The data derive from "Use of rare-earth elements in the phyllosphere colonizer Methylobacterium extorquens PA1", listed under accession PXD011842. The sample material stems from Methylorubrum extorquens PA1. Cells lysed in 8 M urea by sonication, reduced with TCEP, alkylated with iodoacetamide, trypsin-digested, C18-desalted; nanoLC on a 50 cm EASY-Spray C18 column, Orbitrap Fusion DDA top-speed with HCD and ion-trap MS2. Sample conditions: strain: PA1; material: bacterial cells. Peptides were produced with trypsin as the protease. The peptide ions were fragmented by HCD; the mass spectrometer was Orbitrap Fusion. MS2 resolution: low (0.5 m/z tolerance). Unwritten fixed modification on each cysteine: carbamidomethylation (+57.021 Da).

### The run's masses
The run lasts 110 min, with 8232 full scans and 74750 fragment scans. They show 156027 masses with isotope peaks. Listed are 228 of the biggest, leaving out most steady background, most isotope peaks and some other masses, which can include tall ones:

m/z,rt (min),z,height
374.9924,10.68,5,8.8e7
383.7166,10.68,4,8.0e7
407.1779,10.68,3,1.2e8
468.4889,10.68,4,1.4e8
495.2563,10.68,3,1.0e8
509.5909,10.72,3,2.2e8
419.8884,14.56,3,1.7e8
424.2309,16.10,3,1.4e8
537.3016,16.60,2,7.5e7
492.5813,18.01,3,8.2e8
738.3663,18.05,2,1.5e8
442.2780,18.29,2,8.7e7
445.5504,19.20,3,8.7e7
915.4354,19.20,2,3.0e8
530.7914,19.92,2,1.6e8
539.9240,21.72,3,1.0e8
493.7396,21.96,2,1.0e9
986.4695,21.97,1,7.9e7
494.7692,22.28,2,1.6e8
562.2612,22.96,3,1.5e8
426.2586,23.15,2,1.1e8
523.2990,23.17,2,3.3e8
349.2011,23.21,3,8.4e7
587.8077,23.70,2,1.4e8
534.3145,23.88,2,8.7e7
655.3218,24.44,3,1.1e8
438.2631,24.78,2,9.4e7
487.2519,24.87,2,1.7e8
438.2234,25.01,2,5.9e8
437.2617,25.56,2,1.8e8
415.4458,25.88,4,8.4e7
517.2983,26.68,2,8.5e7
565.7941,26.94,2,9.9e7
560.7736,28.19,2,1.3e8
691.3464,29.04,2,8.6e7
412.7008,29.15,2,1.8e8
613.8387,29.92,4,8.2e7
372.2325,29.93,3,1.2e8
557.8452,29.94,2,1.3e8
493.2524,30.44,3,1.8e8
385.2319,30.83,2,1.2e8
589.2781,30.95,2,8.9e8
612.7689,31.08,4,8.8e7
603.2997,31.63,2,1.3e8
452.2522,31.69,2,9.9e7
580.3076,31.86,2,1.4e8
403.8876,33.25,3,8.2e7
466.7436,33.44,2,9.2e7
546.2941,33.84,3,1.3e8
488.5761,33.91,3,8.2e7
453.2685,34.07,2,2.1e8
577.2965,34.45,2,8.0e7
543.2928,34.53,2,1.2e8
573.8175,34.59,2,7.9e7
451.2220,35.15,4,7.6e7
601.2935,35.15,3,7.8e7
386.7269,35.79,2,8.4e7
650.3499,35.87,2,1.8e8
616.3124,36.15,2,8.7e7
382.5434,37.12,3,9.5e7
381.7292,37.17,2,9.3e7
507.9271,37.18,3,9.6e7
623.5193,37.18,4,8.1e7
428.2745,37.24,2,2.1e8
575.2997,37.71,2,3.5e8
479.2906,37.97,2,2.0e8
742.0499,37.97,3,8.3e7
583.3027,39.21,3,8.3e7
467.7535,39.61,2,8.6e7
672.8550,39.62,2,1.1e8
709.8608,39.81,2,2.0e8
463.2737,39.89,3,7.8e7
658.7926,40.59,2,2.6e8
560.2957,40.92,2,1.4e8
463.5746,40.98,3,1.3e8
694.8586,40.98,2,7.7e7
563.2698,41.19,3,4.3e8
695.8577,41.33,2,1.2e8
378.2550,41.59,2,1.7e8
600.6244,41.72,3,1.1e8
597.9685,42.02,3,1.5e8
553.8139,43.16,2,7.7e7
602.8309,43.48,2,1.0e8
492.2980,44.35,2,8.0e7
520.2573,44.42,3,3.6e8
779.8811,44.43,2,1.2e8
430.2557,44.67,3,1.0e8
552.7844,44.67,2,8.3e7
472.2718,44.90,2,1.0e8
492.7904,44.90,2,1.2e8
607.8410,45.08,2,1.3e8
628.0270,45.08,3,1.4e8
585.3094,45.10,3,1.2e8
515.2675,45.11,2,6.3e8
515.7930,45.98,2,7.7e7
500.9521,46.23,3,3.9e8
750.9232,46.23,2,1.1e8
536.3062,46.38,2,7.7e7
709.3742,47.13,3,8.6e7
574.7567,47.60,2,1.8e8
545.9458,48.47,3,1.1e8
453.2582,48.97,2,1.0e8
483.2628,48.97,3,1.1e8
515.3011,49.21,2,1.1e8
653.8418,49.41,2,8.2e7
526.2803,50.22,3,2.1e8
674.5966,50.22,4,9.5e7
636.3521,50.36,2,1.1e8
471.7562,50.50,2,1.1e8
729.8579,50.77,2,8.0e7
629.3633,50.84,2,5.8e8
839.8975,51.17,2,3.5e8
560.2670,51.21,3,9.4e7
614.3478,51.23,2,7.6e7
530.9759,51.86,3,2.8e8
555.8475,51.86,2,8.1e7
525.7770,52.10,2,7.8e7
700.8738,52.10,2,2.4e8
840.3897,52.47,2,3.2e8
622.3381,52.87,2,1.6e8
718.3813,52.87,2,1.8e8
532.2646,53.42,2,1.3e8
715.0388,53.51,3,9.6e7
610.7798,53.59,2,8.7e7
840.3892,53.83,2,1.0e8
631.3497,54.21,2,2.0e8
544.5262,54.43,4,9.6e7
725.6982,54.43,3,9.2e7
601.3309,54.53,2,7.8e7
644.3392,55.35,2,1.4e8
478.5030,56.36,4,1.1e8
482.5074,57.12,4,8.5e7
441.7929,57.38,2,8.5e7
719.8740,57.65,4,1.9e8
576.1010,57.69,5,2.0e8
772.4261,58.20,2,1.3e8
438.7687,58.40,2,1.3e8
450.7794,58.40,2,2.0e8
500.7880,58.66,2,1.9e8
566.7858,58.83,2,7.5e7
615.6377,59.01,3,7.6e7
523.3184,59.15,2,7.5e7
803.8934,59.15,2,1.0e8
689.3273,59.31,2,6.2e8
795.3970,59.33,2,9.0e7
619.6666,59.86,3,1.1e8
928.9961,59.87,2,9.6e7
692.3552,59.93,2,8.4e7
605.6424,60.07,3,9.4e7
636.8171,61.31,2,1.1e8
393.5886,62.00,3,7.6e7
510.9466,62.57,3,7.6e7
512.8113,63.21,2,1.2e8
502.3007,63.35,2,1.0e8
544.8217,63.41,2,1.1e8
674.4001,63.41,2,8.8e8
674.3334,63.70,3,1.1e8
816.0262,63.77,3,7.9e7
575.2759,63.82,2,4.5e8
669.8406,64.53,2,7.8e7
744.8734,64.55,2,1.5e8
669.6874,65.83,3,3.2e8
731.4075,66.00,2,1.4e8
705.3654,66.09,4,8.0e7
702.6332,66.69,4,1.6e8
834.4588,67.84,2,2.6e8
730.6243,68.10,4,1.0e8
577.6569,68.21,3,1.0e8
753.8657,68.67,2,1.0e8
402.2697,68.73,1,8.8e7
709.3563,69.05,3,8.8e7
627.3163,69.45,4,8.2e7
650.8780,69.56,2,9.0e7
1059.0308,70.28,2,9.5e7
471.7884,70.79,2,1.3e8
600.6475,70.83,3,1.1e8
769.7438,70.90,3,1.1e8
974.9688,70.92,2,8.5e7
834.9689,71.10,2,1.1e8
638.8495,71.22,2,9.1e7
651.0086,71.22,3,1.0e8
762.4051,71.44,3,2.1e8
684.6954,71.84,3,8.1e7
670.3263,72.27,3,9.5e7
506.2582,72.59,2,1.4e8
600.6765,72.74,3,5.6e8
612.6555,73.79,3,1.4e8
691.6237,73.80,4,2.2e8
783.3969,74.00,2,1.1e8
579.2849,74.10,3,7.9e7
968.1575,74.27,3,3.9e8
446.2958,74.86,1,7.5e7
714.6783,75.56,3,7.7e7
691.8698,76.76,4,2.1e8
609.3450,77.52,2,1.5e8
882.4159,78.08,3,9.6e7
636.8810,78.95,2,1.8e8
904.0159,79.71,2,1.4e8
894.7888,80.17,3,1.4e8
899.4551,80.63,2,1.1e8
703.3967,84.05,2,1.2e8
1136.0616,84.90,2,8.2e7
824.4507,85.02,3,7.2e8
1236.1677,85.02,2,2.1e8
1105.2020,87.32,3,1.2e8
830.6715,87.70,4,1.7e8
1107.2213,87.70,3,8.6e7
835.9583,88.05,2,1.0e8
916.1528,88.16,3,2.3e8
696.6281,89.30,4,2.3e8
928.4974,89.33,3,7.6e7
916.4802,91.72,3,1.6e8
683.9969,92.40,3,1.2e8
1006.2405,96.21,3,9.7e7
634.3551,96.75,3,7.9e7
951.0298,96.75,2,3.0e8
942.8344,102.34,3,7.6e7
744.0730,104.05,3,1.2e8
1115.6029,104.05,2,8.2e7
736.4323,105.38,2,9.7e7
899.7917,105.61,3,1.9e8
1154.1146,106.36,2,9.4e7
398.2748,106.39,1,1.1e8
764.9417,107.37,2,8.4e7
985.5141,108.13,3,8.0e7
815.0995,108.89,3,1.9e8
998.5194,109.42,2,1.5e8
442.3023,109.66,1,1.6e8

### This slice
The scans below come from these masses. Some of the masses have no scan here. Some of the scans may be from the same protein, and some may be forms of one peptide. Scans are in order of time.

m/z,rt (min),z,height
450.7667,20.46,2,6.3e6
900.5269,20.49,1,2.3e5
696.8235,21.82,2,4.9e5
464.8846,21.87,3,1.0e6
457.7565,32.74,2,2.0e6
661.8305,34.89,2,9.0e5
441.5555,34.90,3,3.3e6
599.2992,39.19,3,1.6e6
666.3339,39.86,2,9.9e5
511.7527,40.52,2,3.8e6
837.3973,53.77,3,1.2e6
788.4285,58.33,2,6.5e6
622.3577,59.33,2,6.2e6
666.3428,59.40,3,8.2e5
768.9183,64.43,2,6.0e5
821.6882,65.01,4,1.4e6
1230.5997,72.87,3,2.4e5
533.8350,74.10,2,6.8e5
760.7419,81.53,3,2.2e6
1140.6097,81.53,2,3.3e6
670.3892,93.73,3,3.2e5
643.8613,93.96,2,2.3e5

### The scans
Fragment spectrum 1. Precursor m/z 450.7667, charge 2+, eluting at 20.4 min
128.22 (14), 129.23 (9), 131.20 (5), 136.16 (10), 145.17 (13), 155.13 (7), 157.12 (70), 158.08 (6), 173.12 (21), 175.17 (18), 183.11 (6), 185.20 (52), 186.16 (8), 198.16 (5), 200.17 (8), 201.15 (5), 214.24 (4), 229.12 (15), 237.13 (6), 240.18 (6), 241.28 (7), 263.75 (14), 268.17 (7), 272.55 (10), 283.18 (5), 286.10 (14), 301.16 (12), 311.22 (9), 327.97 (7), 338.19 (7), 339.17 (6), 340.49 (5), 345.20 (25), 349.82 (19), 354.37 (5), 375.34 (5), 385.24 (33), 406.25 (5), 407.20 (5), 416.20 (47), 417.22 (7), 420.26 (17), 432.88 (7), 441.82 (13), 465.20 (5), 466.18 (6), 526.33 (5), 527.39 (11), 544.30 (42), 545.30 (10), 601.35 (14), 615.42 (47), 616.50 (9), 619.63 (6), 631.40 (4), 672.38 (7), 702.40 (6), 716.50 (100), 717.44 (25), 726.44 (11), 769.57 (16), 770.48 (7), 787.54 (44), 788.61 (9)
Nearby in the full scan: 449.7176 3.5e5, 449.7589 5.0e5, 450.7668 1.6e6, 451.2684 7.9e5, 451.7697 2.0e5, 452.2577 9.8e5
Top hit: IATAQAGIR [secure, 99%]
Interpreted peaks: 157.12 = a2, 175.17 = y1, 185.20 = b2, 268.17 = b3-H2O, 286.10 = b3, 345.20 = y3, 416.20 = y4, 417.22 = y4 13C, 441.82 = p-H2O^2+, 527.39 = y5-NH3, 544.30 = y5, 545.30 = y5 13C, 615.42 = y6, 616.50 = y6 13C, 716.50 = y7, 717.44 = y7 13C, 726.44 = b8, 769.57 = y8-H2O, 787.54 = y8, 788.61 = y8 13C

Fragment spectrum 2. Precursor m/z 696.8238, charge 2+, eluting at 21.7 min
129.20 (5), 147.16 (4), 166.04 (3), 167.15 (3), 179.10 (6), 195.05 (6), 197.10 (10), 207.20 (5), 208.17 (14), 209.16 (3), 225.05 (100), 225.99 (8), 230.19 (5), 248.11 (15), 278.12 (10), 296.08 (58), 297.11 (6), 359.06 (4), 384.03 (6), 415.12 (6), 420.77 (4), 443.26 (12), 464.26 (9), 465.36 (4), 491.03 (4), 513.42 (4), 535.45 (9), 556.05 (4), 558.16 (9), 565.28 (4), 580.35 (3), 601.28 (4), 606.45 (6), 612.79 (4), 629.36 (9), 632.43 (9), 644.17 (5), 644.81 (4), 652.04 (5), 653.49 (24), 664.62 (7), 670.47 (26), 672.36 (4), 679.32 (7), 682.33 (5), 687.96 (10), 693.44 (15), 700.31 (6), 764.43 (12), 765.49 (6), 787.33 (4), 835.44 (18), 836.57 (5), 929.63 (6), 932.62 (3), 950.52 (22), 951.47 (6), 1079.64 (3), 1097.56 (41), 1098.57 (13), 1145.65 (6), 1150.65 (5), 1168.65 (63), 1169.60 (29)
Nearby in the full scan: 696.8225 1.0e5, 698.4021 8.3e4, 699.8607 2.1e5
Top hit: SHAFDAASAASETK [secure, 99%]
Interpreted peaks: 129.20 = y1-H2O, 147.16 = y1, 197.10 = a2, 207.20 = b2-H2O, 208.17 = b2-NH3, 225.05 = b2, 230.19 = y2-H2O, 248.11 = y2, 278.12 = b3-H2O, 296.08 = b3, 443.26 = b4, 464.26 = y4, 535.45 = y5, 558.16 = b5, 601.28 = a6, 606.45 = y6, 629.36 = b6, 653.49 = y13^2+, 672.36 = a7, 682.33 = b7-H2O, 687.96 = p-H2O^2+, 693.44 = y7, 700.31 = b7, 764.43 = y8, 765.49 = y8 13C, 787.33 = b8, 835.44 = y9, 836.57 = y9 13C, 950.52 = y10, 951.47 = y10 13C, 1079.64 = y11-H2O, 1097.56 = y11, 1098.57 = y11 13C, 1145.65 = b12, 1150.65 = y12-H2O, 1168.65 = y12, 1169.60 = y12 13C

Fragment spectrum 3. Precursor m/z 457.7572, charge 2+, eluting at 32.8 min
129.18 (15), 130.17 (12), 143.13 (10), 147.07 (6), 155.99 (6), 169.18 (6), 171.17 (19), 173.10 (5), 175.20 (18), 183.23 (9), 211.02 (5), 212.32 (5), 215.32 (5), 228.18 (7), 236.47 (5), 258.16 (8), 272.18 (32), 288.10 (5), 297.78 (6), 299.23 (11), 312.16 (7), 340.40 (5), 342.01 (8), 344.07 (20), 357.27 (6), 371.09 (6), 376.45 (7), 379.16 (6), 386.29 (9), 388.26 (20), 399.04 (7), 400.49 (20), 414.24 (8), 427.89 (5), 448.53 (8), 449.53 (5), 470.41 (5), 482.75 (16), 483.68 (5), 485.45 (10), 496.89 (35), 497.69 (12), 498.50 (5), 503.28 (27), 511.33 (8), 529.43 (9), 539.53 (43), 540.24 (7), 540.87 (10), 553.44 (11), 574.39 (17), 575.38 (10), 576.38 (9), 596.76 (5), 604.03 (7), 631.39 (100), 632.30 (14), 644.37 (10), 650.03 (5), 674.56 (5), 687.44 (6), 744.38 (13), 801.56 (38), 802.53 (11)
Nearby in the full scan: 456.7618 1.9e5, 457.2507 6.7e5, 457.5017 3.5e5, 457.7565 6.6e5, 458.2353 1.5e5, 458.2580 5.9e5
Top hit: IGIGADVNR [secure, 99%]
Interpreted peaks: 143.13 = a2, 171.17 = b2, 175.20 = y1, 272.18 = y2-NH3, 388.26 = y3, 503.28 = y4, 574.39 = y5, 631.39 = y6, 632.30 = y6 13C, 744.38 = y7, 801.56 = y8, 802.53 = y8 13C

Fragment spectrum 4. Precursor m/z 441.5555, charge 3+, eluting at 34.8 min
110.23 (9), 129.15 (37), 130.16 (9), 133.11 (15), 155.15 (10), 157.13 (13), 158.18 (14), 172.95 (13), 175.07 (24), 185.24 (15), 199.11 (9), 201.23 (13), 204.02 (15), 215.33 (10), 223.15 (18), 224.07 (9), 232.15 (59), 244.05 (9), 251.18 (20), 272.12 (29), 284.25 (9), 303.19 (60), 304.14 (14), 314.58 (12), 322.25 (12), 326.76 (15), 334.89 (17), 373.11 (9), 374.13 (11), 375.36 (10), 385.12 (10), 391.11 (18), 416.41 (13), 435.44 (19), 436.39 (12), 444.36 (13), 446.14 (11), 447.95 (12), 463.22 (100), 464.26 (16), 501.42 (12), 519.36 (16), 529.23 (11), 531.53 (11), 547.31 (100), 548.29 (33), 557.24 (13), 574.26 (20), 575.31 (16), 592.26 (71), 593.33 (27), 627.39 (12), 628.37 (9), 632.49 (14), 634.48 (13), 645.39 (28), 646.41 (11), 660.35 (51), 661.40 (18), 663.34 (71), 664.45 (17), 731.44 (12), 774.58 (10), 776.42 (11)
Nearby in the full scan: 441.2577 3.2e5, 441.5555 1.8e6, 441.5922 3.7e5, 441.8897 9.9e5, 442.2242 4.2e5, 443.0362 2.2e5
Top hit: KFDGVLAECAGR [secure, 99%]
Interpreted peaks: 157.13 = y1-H2O, 175.07 = y1, 232.15 = y2, 303.19 = y3, 391.11 = b3, 463.22 = y4, 464.26 = y4 13C, 547.31 = b5, 548.29 = b5 13C, 574.26 = y5-H2O, 592.26 = y5, 593.33 = y5 13C, 660.35 = b6, 661.40 = b6 13C, 663.34 = y6, 664.45 = y6 13C, 731.44 = b7, 776.42 = y7

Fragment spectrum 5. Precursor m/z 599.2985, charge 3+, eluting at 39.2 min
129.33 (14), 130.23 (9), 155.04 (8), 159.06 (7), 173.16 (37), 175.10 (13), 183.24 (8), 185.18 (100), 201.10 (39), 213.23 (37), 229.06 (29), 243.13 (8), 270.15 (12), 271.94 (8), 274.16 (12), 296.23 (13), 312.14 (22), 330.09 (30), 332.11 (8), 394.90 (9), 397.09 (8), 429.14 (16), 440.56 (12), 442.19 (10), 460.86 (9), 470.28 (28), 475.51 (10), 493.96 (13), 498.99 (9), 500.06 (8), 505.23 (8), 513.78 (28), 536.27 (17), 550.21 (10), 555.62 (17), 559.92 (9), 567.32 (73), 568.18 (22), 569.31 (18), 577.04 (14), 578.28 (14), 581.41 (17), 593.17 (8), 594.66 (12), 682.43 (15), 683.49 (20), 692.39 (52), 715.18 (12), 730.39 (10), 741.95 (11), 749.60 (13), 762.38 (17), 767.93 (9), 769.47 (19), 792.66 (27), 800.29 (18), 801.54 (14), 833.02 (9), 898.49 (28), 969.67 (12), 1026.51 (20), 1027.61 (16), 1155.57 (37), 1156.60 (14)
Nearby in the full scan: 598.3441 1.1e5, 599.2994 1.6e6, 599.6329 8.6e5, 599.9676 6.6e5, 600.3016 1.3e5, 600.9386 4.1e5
Top hit: LVTVEVEGAESDPSAHR [secure, 99%]
Interpreted peaks: 175.10 = y1, 185.18 = a2, 213.23 = b2, 271.94 = b5^2+, 296.23 = b3-H2O, 312.14 = y2, 470.28 = y4, 513.78 = y10^2+, 567.32 = y5, 568.18 = y5 13C, 682.43 = y6, 683.49 = y13-H2O^2+, 692.39 = y13^2+, 741.95 = y14^2+, 769.47 = y7, 792.66 = y15^2+, 898.49 = y8 or b9, 1026.51 = y10, 1155.57 = y11, 1156.60 = y11 13C

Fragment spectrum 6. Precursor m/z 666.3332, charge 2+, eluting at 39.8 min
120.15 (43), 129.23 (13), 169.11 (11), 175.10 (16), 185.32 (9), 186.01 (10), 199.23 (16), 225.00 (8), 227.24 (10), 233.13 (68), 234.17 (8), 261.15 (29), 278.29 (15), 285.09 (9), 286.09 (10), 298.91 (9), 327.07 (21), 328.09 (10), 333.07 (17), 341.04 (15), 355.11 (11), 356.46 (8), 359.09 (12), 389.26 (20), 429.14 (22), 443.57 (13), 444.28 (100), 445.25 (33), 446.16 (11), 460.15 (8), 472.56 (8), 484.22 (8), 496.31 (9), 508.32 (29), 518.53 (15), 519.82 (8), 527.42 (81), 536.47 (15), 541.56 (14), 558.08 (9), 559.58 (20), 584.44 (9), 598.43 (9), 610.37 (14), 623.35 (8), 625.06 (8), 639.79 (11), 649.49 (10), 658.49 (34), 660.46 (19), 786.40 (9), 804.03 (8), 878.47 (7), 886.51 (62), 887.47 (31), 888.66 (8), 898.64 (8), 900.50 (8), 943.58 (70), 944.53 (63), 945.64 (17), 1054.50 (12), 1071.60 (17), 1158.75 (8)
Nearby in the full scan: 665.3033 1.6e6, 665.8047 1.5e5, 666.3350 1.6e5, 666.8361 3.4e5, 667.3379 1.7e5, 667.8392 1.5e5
Top hit: FLQGPETDPATR [secure, 99%]
Interpreted peaks: 175.10 = y1, 233.13 = a2, 261.15 = b2, 389.26 = b3, 429.14 = b4-NH3, 444.28 = y4, 445.25 = y4 13C, 472.56 = y9^2+, 527.42 = y10-H2O^2+, 536.47 = y10^2+, 559.58 = y5, 660.46 = y6, 886.51 = y8, 887.47 = y8 13C, 943.58 = y9, 1054.50 = y10-NH3, 1071.60 = y10

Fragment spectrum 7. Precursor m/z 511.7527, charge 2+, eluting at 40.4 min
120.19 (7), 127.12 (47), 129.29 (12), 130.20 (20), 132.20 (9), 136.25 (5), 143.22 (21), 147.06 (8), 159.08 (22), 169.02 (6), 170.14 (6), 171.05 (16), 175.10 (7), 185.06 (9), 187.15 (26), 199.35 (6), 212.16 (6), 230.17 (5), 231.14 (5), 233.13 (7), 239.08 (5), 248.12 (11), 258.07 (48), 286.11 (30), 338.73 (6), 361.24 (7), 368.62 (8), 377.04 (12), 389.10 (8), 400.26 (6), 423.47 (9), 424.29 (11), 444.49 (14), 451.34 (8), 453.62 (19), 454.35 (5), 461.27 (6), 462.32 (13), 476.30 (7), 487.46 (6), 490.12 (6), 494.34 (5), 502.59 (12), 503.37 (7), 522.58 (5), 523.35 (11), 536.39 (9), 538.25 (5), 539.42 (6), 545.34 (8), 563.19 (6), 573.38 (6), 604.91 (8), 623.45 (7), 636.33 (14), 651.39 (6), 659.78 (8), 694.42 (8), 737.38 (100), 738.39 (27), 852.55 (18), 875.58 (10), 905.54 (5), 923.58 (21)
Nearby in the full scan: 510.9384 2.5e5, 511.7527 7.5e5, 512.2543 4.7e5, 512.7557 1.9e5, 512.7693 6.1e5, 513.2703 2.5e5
Top hit: VWTCDLTK [secure, 99%]
Interpreted peaks: 130.20 = y1-NH3, 147.06 = y1, 159.08 = imm. W, 248.12 = y2, 258.07 = a2, 286.11 = b2, 361.24 = y3, 462.32 = y7^2+, 476.30 = y4, 502.59 = p-H2O^2+, 636.33 = y5, 737.38 = y6, 738.39 = y6 13C, 905.54 = y7-H2O, 923.58 = y7

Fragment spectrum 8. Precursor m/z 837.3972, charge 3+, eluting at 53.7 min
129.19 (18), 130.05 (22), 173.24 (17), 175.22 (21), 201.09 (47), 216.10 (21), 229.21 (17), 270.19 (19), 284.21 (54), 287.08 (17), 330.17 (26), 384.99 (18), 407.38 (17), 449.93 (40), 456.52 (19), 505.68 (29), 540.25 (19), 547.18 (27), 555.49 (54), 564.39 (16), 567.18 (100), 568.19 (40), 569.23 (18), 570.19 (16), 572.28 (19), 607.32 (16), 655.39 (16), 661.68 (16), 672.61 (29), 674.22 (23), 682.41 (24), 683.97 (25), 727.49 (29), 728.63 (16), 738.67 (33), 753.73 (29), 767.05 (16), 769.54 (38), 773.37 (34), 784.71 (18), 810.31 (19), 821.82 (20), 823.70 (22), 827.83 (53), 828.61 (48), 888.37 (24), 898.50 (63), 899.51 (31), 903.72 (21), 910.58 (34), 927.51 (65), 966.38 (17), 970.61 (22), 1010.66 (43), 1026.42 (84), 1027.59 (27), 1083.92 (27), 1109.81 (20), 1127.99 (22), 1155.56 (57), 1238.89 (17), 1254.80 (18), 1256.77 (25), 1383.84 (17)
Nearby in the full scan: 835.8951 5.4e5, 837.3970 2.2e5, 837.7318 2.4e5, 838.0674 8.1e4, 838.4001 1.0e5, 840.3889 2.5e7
Top hit: none found

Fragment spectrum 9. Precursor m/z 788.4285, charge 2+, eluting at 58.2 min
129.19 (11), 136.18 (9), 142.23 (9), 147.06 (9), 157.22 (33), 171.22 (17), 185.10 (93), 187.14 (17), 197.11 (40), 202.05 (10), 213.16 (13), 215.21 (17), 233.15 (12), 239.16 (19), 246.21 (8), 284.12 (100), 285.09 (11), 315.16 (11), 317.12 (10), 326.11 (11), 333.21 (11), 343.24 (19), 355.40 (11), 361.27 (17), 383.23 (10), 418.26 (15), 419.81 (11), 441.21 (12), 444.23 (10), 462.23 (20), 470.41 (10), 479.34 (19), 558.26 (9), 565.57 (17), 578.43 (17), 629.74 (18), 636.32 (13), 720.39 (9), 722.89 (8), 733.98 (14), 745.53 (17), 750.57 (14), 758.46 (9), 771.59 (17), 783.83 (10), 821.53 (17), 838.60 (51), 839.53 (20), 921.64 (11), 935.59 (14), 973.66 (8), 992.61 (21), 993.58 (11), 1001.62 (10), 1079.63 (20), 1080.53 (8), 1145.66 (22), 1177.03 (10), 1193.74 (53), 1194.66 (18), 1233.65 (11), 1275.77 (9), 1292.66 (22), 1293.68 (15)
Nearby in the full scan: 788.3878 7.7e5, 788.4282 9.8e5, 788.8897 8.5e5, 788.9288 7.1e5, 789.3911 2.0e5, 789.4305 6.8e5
Top hit: ALVVNSGNANAFTGLK [secure, 99%]
Interpreted peaks: 129.19 = y1-H2O, 147.06 = y1, 157.22 = a2, 185.10 = b2, 284.12 = b3, 317.12 = y3, 355.40 = a4, 383.23 = b4, 418.26 = y4, 479.34 = b5-H2O, 565.57 = y5, 636.32 = y6, 750.57 = y7, 821.53 = y8, 935.59 = y9, 992.61 = y10, 1079.63 = y11, 1080.53 = y11 13C, 1193.74 = y12, 1194.66 = y12 13C, 1275.77 = y13-NH3, 1292.66 = y13, 1293.68 = y13 13C

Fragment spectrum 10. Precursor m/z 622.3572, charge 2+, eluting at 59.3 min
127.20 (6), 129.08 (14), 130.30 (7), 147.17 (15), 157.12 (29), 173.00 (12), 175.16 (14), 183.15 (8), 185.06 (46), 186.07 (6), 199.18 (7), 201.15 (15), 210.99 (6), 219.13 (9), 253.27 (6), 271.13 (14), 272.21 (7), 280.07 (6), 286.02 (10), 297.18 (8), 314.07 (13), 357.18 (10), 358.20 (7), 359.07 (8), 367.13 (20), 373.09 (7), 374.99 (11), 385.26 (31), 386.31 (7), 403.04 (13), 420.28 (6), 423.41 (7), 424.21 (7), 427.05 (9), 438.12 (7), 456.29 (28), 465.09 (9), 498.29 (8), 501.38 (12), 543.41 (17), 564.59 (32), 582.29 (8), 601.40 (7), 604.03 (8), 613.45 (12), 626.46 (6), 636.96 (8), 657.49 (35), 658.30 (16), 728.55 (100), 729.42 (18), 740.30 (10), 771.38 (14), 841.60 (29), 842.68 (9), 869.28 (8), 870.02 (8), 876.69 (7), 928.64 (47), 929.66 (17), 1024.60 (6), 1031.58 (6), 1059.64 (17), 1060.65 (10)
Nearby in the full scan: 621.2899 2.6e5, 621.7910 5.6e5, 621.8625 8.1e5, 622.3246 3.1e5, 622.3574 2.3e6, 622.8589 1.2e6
Top hit: IAMSIANSPLVK [secure, 99%]
Interpreted peaks: 129.08 = y1-H2O, 147.17 = y1, 157.12 = a2, 185.06 = b2, 385.26 = b4-H2O, 386.31 = b4-H2O 13C, 456.29 = y4, 465.09 = y9^2+, 498.29 = b5-H2O, 543.41 = y5, 613.45 = p-H2O^2+, 657.49 = y6, 658.30 = y6 13C, 728.55 = y7, 729.42 = y7 13C, 771.38 = b8-NH3, 841.60 = y8, 842.68 = y8 13C, 928.64 = y9, 929.66 = y9 13C, 1059.64 = y10, 1060.65 = y10 13C

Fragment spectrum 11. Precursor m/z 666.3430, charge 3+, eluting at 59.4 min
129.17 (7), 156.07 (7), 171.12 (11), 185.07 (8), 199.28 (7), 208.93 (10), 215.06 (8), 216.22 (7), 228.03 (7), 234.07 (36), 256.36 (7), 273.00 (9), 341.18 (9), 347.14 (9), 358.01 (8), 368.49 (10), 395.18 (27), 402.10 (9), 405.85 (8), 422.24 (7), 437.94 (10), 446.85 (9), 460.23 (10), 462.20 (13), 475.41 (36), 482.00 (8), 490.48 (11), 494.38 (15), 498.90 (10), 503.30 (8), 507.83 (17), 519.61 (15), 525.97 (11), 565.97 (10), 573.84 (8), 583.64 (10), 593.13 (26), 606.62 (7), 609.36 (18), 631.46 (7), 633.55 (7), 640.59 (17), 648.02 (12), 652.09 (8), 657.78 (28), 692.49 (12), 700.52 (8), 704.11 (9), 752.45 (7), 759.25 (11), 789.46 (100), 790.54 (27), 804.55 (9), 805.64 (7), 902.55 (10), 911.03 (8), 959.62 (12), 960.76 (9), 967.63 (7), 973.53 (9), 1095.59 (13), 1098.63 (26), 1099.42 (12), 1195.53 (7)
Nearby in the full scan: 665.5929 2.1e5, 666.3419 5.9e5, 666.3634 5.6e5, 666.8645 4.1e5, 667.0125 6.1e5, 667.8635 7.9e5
Top hit: HVSVAVTDTGAGIPSDMLAR [probable, 90%]
Interpreted peaks: 475.41 = b10-H2O^2+, 490.48 = y4, 494.38 = b5, 692.49 = y6, 752.45 = y15^2+, 789.46 = y7, 790.54 = y7 13C, 902.55 = y8, 959.62 = y9, 960.76 = y9 13C, 967.63 = b10, 1095.59 = b12

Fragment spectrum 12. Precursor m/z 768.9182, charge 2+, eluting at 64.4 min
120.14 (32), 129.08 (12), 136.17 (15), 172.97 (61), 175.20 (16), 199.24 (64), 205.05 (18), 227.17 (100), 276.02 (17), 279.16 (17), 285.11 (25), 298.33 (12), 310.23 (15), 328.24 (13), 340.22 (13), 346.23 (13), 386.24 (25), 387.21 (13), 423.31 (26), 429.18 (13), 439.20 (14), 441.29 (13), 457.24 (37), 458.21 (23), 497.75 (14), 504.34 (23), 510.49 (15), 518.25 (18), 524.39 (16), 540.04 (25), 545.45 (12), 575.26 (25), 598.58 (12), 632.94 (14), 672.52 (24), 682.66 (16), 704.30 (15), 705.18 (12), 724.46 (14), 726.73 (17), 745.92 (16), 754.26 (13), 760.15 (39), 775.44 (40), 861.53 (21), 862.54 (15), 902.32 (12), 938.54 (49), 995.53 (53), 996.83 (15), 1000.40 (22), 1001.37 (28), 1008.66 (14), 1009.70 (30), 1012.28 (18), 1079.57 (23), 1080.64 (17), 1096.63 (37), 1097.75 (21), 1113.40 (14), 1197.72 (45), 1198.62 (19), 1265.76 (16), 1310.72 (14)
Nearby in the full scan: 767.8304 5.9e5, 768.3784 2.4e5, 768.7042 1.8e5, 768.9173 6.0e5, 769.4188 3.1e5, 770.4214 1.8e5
Top hit: ILLTTGYAEASLER [secure, 99%]
Interpreted peaks: 136.17 = imm. Y, 175.20 = y1, 199.24 = a2, 227.17 = b2, 340.22 = b3, 423.31 = b4-H2O, 441.29 = b4, 504.34 = y4, 524.39 = b5-H2O, 575.26 = y5, 704.30 = y6, 760.15 = p-H2O^2+, 775.44 = y7, 938.54 = y8, 995.53 = y9, 1079.57 = y10-NH3, 1080.64 = y10-NH3 13C, 1096.63 = y10, 1097.75 = y10 13C, 1197.72 = y11, 1198.62 = y11 13C, 1310.72 = y12

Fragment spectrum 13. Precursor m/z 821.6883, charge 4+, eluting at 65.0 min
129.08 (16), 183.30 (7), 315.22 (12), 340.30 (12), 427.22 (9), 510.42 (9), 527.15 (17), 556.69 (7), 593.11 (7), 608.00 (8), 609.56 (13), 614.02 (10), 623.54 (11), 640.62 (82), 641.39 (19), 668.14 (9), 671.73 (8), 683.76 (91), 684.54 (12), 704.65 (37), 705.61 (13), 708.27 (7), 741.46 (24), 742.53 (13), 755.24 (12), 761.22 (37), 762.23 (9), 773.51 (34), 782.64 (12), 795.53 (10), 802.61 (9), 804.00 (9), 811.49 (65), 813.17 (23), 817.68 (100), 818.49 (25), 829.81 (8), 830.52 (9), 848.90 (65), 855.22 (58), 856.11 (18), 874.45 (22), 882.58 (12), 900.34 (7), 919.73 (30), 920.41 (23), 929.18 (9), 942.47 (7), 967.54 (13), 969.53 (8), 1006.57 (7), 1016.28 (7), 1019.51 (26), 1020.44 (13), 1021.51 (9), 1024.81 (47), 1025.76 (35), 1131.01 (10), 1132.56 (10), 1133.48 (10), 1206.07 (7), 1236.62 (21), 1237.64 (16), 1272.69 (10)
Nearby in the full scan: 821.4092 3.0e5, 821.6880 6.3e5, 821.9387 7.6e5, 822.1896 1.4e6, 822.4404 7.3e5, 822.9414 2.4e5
Top hit: no peptide assigned

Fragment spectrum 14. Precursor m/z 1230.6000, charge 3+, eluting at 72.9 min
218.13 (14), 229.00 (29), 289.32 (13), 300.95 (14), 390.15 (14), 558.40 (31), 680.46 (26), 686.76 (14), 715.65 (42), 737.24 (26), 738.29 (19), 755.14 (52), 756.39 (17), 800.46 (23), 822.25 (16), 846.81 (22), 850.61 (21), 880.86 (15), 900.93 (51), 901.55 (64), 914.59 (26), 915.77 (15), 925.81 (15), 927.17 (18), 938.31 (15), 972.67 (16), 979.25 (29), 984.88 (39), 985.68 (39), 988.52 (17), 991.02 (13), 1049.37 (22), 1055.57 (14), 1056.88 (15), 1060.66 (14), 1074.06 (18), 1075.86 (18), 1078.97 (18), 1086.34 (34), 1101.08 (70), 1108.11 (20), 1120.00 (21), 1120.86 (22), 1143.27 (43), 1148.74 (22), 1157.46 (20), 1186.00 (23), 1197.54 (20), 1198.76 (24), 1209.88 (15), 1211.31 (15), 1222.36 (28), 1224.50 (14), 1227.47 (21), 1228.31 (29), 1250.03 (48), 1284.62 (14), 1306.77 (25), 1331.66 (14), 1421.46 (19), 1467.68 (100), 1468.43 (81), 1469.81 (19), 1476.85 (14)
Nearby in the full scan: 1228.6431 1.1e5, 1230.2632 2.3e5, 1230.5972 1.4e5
Top hit: TCAGPGPNPPQIEGVTGSPADLAAACAAAAEVKPNEAK as its M+2 isotope [probable, 90%]
Interpreted peaks: 218.13 = y2, 390.15 = b4, 558.40 = y5, 715.65 = y14^2+, 914.59 = y8, 915.77 = y8 13C, 927.17 = y19-H2O^2+, 984.88 = y20^2+, 985.68 = y9, 1056.88 = y22^2+, 1143.27 = y36^3+, 1198.76 = y12, 1250.03 = y26^2+, 1467.68 = y30^2+

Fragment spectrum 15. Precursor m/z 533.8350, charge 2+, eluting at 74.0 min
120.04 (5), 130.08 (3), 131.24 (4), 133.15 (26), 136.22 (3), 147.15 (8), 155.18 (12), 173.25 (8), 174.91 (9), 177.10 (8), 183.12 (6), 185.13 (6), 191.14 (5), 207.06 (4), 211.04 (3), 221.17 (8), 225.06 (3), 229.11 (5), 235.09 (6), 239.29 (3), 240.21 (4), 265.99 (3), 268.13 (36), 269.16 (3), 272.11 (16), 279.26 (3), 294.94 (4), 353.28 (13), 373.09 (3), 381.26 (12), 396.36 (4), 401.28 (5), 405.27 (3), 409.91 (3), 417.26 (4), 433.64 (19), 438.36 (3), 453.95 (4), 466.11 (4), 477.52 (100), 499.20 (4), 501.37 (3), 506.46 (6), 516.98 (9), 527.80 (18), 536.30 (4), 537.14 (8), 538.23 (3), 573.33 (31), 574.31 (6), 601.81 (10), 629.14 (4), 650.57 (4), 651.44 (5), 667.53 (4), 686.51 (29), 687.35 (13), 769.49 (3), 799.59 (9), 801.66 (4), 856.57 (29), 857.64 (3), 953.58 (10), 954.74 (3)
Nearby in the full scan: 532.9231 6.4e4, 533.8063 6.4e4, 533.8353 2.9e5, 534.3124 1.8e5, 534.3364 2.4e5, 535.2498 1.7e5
Top hit: IPGLLGVIER [secure, 99%]
Interpreted peaks: 183.12 = a2, 240.21 = a3, 268.13 = b3, 353.28 = a4, 381.26 = b4, 417.26 = y3, 477.52 = y9^2+, 499.20 = y4-NH3, 573.33 = y5, 574.31 = y5 13C, 650.57 = b7, 686.51 = y6, 687.35 = y6 13C, 799.59 = y7, 856.57 = y8, 857.64 = y8 13C, 953.58 = y9, 954.74 = y9 13C

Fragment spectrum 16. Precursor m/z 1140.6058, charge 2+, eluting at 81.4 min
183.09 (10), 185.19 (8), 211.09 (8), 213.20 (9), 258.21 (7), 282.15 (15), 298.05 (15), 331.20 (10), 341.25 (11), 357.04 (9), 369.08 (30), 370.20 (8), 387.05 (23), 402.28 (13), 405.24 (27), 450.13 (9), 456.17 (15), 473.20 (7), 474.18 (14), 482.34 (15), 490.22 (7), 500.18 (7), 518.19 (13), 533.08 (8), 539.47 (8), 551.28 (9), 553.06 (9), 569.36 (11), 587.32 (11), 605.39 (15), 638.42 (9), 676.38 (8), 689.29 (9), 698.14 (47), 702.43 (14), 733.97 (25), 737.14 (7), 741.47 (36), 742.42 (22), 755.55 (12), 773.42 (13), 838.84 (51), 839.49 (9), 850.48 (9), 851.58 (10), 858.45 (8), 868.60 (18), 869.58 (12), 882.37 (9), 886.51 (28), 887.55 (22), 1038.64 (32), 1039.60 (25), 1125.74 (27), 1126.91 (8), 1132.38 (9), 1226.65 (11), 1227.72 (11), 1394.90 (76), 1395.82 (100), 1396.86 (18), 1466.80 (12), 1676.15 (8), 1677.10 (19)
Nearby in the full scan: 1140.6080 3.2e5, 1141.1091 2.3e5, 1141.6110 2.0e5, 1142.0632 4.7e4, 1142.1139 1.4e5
Top hit: SSTEISPLAPATSPSLPEIAGVR [secure, 99%]
Interpreted peaks: 258.21 = b3-H2O, 331.20 = y3, 402.28 = y4, 405.24 = b4, 490.22 = a5, 500.18 = b5-H2O, 518.19 = b5, 587.32 = b6-H2O, 605.39 = b6, 698.14 = y14^2+, 702.43 = b7, 741.47 = y7, 742.42 = y7 13C, 838.84 = y17^2+, 858.45 = a9, 868.60 = b9-H2O, 869.58 = b9-H2O 13C, 886.51 = b9, 1038.64 = y10, 1039.60 = y10 13C, 1125.74 = y11, 1126.91 = y11 13C, 1226.65 = y12, 1394.90 = y14, 1676.15 = y17

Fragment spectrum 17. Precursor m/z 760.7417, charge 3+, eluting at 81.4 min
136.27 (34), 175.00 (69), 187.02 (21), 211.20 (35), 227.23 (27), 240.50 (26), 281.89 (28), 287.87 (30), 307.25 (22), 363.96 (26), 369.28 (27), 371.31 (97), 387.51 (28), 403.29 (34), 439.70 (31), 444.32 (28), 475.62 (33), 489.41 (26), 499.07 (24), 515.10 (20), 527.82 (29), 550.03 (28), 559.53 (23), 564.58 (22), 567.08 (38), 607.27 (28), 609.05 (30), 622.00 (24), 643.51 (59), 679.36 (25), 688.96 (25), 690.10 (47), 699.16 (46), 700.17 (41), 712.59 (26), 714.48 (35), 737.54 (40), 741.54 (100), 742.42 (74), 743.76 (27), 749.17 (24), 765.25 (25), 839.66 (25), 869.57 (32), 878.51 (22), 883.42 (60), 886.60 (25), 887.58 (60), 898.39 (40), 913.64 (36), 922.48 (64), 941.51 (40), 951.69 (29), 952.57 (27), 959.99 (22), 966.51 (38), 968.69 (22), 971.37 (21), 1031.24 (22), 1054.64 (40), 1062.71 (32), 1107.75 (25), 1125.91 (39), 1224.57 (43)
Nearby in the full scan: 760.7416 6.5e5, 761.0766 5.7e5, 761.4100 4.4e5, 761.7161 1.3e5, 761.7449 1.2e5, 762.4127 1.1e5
Top hit: SSTEISPLAPATSPSLPEIAGVR [probable, 90%]
Interpreted peaks: 175.00 = y1 or b2, 371.31 = y7^2+, 527.82 = b11^2+, 622.00 = b13^2+, 688.96 = y14-H2O^2+, 741.54 = y7, 883.42 = b18^2+, 886.60 = b9, 941.51 = y9, 1054.64 = b11

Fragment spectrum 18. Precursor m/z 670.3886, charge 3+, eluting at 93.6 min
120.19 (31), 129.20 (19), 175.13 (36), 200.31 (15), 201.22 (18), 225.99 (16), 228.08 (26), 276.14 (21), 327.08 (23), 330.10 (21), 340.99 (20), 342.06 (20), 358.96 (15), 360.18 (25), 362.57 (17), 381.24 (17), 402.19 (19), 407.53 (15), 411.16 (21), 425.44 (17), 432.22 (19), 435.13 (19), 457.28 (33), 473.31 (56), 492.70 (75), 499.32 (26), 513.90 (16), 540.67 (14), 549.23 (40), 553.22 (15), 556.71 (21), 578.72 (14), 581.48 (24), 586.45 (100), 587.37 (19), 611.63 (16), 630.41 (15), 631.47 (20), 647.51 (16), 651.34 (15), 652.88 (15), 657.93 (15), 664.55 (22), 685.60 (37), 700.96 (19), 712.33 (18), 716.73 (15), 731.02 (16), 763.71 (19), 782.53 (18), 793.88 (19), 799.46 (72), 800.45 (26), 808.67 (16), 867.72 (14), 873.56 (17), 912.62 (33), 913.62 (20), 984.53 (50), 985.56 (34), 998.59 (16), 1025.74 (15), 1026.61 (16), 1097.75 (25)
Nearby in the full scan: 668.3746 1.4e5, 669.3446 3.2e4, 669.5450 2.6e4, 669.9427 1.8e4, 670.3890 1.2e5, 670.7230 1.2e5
Top hit: IDRTQAEVALLNVLINAR [secure, 99%]
Interpreted peaks: 175.13 = y1, 201.22 = a2, 360.18 = y3, 457.28 = b8^2+ or y8^2+, 473.31 = y4, 492.70 = b9^2+, 549.23 = y10^2+ or b10^2+, 586.45 = y5, 587.37 = y5 13C, 664.55 = p-H2O^3+, 685.60 = y6, 712.33 = b13^2+, 782.53 = y7-NH3, 799.46 = y7, 800.45 = y7 13C, 873.56 = b16-H2O^2+, 912.62 = y8, 984.53 = b9, 985.56 = b9 13C, 1025.74 = y9, 1097.75 = b10

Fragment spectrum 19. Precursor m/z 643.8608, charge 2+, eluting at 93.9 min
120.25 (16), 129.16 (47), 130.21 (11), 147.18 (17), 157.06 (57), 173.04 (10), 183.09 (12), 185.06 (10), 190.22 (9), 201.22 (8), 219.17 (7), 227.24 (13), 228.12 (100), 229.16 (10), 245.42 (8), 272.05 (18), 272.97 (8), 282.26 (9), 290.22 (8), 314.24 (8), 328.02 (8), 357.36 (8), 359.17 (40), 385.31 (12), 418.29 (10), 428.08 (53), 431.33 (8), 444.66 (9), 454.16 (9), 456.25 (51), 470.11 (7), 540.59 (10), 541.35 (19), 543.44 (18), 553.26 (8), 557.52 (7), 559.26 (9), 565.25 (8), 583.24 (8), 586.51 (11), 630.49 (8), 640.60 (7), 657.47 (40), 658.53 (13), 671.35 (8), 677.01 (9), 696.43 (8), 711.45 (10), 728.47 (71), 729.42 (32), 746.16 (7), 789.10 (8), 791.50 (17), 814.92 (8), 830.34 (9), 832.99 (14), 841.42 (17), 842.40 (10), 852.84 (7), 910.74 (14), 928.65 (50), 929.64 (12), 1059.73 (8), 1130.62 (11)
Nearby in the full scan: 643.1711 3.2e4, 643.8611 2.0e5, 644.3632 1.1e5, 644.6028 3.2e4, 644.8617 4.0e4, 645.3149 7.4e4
Compared with scan 10, the neutral mass is about 43.01 Da heavier. Shared peaks include that scan's y1, y4, y5, y6, y7, y8, y9 and y10. Shifted by that mass: that scan's b2 to 228.12.
Top hit: [+43.0058]-IAMSIANSPLVK [probable, 90%]
Interpreted peaks: 129.16 = a1, 147.18 = y1, 157.06 = b1, 228.12 = b2, 359.17 = b3 or y3, 418.29 = a4, 428.08 = b4-H2O, 456.25 = y4, 541.35 = b5-H2O, 543.44 = y5, 559.26 = b5, 630.49 = b6, 657.47 = y6, 658.53 = y6 13C, 711.45 = y7-NH3, 728.47 = y7, 729.42 = y7 13C, 841.42 = y8, 842.40 = y8 13C, 928.65 = y9, 929.64 = y9 13C, 1059.73 = y10, 1130.62 = y11

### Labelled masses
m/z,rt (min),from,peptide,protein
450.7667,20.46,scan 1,IATAQAGIR,argJ
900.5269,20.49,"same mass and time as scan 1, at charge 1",IATAQAGIR,argJ
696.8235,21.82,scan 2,SHAFDAASAASETK,TRAP transporter small permease protein (A0A2N9AV79)
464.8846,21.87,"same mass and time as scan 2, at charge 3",SHAFDAASAASETK,TRAP transporter small permease protein (A0A2N9AV79)
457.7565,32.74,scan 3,IGIGADVNR,TRAP transporter small permease protein (A0A2N9AV79)
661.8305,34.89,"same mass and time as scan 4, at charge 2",KFDGVLAECAGR,argJ
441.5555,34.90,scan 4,KFDGVLAECAGR,argJ
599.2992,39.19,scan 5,LVTVEVEGAESDPSAHR,argJ
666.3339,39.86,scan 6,FLQGPETDPATR,histidine kinase (A0AAX3WBG0)
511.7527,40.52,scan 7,VWTCDLTK,argJ
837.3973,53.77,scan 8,unlabelled,-
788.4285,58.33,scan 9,ALVVNSGNANAFTGLK,argJ
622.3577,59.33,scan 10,IAMSIANSPLVK,argJ
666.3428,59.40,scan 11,HVSVAVTDTGAGIPSDMLAR,histidine kinase (A0AAX3WBG0)
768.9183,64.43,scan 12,ILLTTGYAEASLER,histidine kinase (A0AAX3WBG0)
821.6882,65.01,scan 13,unlabelled,-
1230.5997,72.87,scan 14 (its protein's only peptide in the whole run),TCAGPGPNPPQIEGVTGSPADLAAACAAAAEVKPNEAK as its M+2 isotope,peptidoglycan lytic exotransglycosylase (A0AAX3WJG1) (rests on one peptide)
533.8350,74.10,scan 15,IPGLLGVIER,TRAP transporter small permease protein (A0A2N9AV79)
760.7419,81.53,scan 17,SSTEISPLAPATSPSLPEIAGVR,argJ
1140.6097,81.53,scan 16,SSTEISPLAPATSPSLPEIAGVR,argJ
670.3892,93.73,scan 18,IDRTQAEVALLNVLINAR,histidine kinase (A0AAX3WBG0)
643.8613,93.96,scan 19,[+43.0058]-IAMSIANSPLVK,argJ

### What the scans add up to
- Scans 1, 4, 5, 7, 9, 10, 16, 17 and 19: 7 peptides of Arginine biosynthesis bifunctional protein ArgJ (argJ, B7KZ22, Methylorubrum extorquens). These scans cover residues 2-33, 80-95, 134-145, 291-319 and 396-403 of its 414 residues.
- Scans 2, 3 and 15: 3 peptides of TRAP transporter small permease protein (TK0001_4634, A0A2N9AV79, Methylorubrum extorquens). These scans cover residues 2-15, 22-31 and 196-204 of its 241 residues.
- Scans 6, 11, 12 and 18: 4 peptides of histidine kinase (KEC54_17380, A0AAX3WBG0, Methylorubrum extorquens). These scans cover residues 80-91, 273-290, 317-336 and 486-499 of its 533 residues.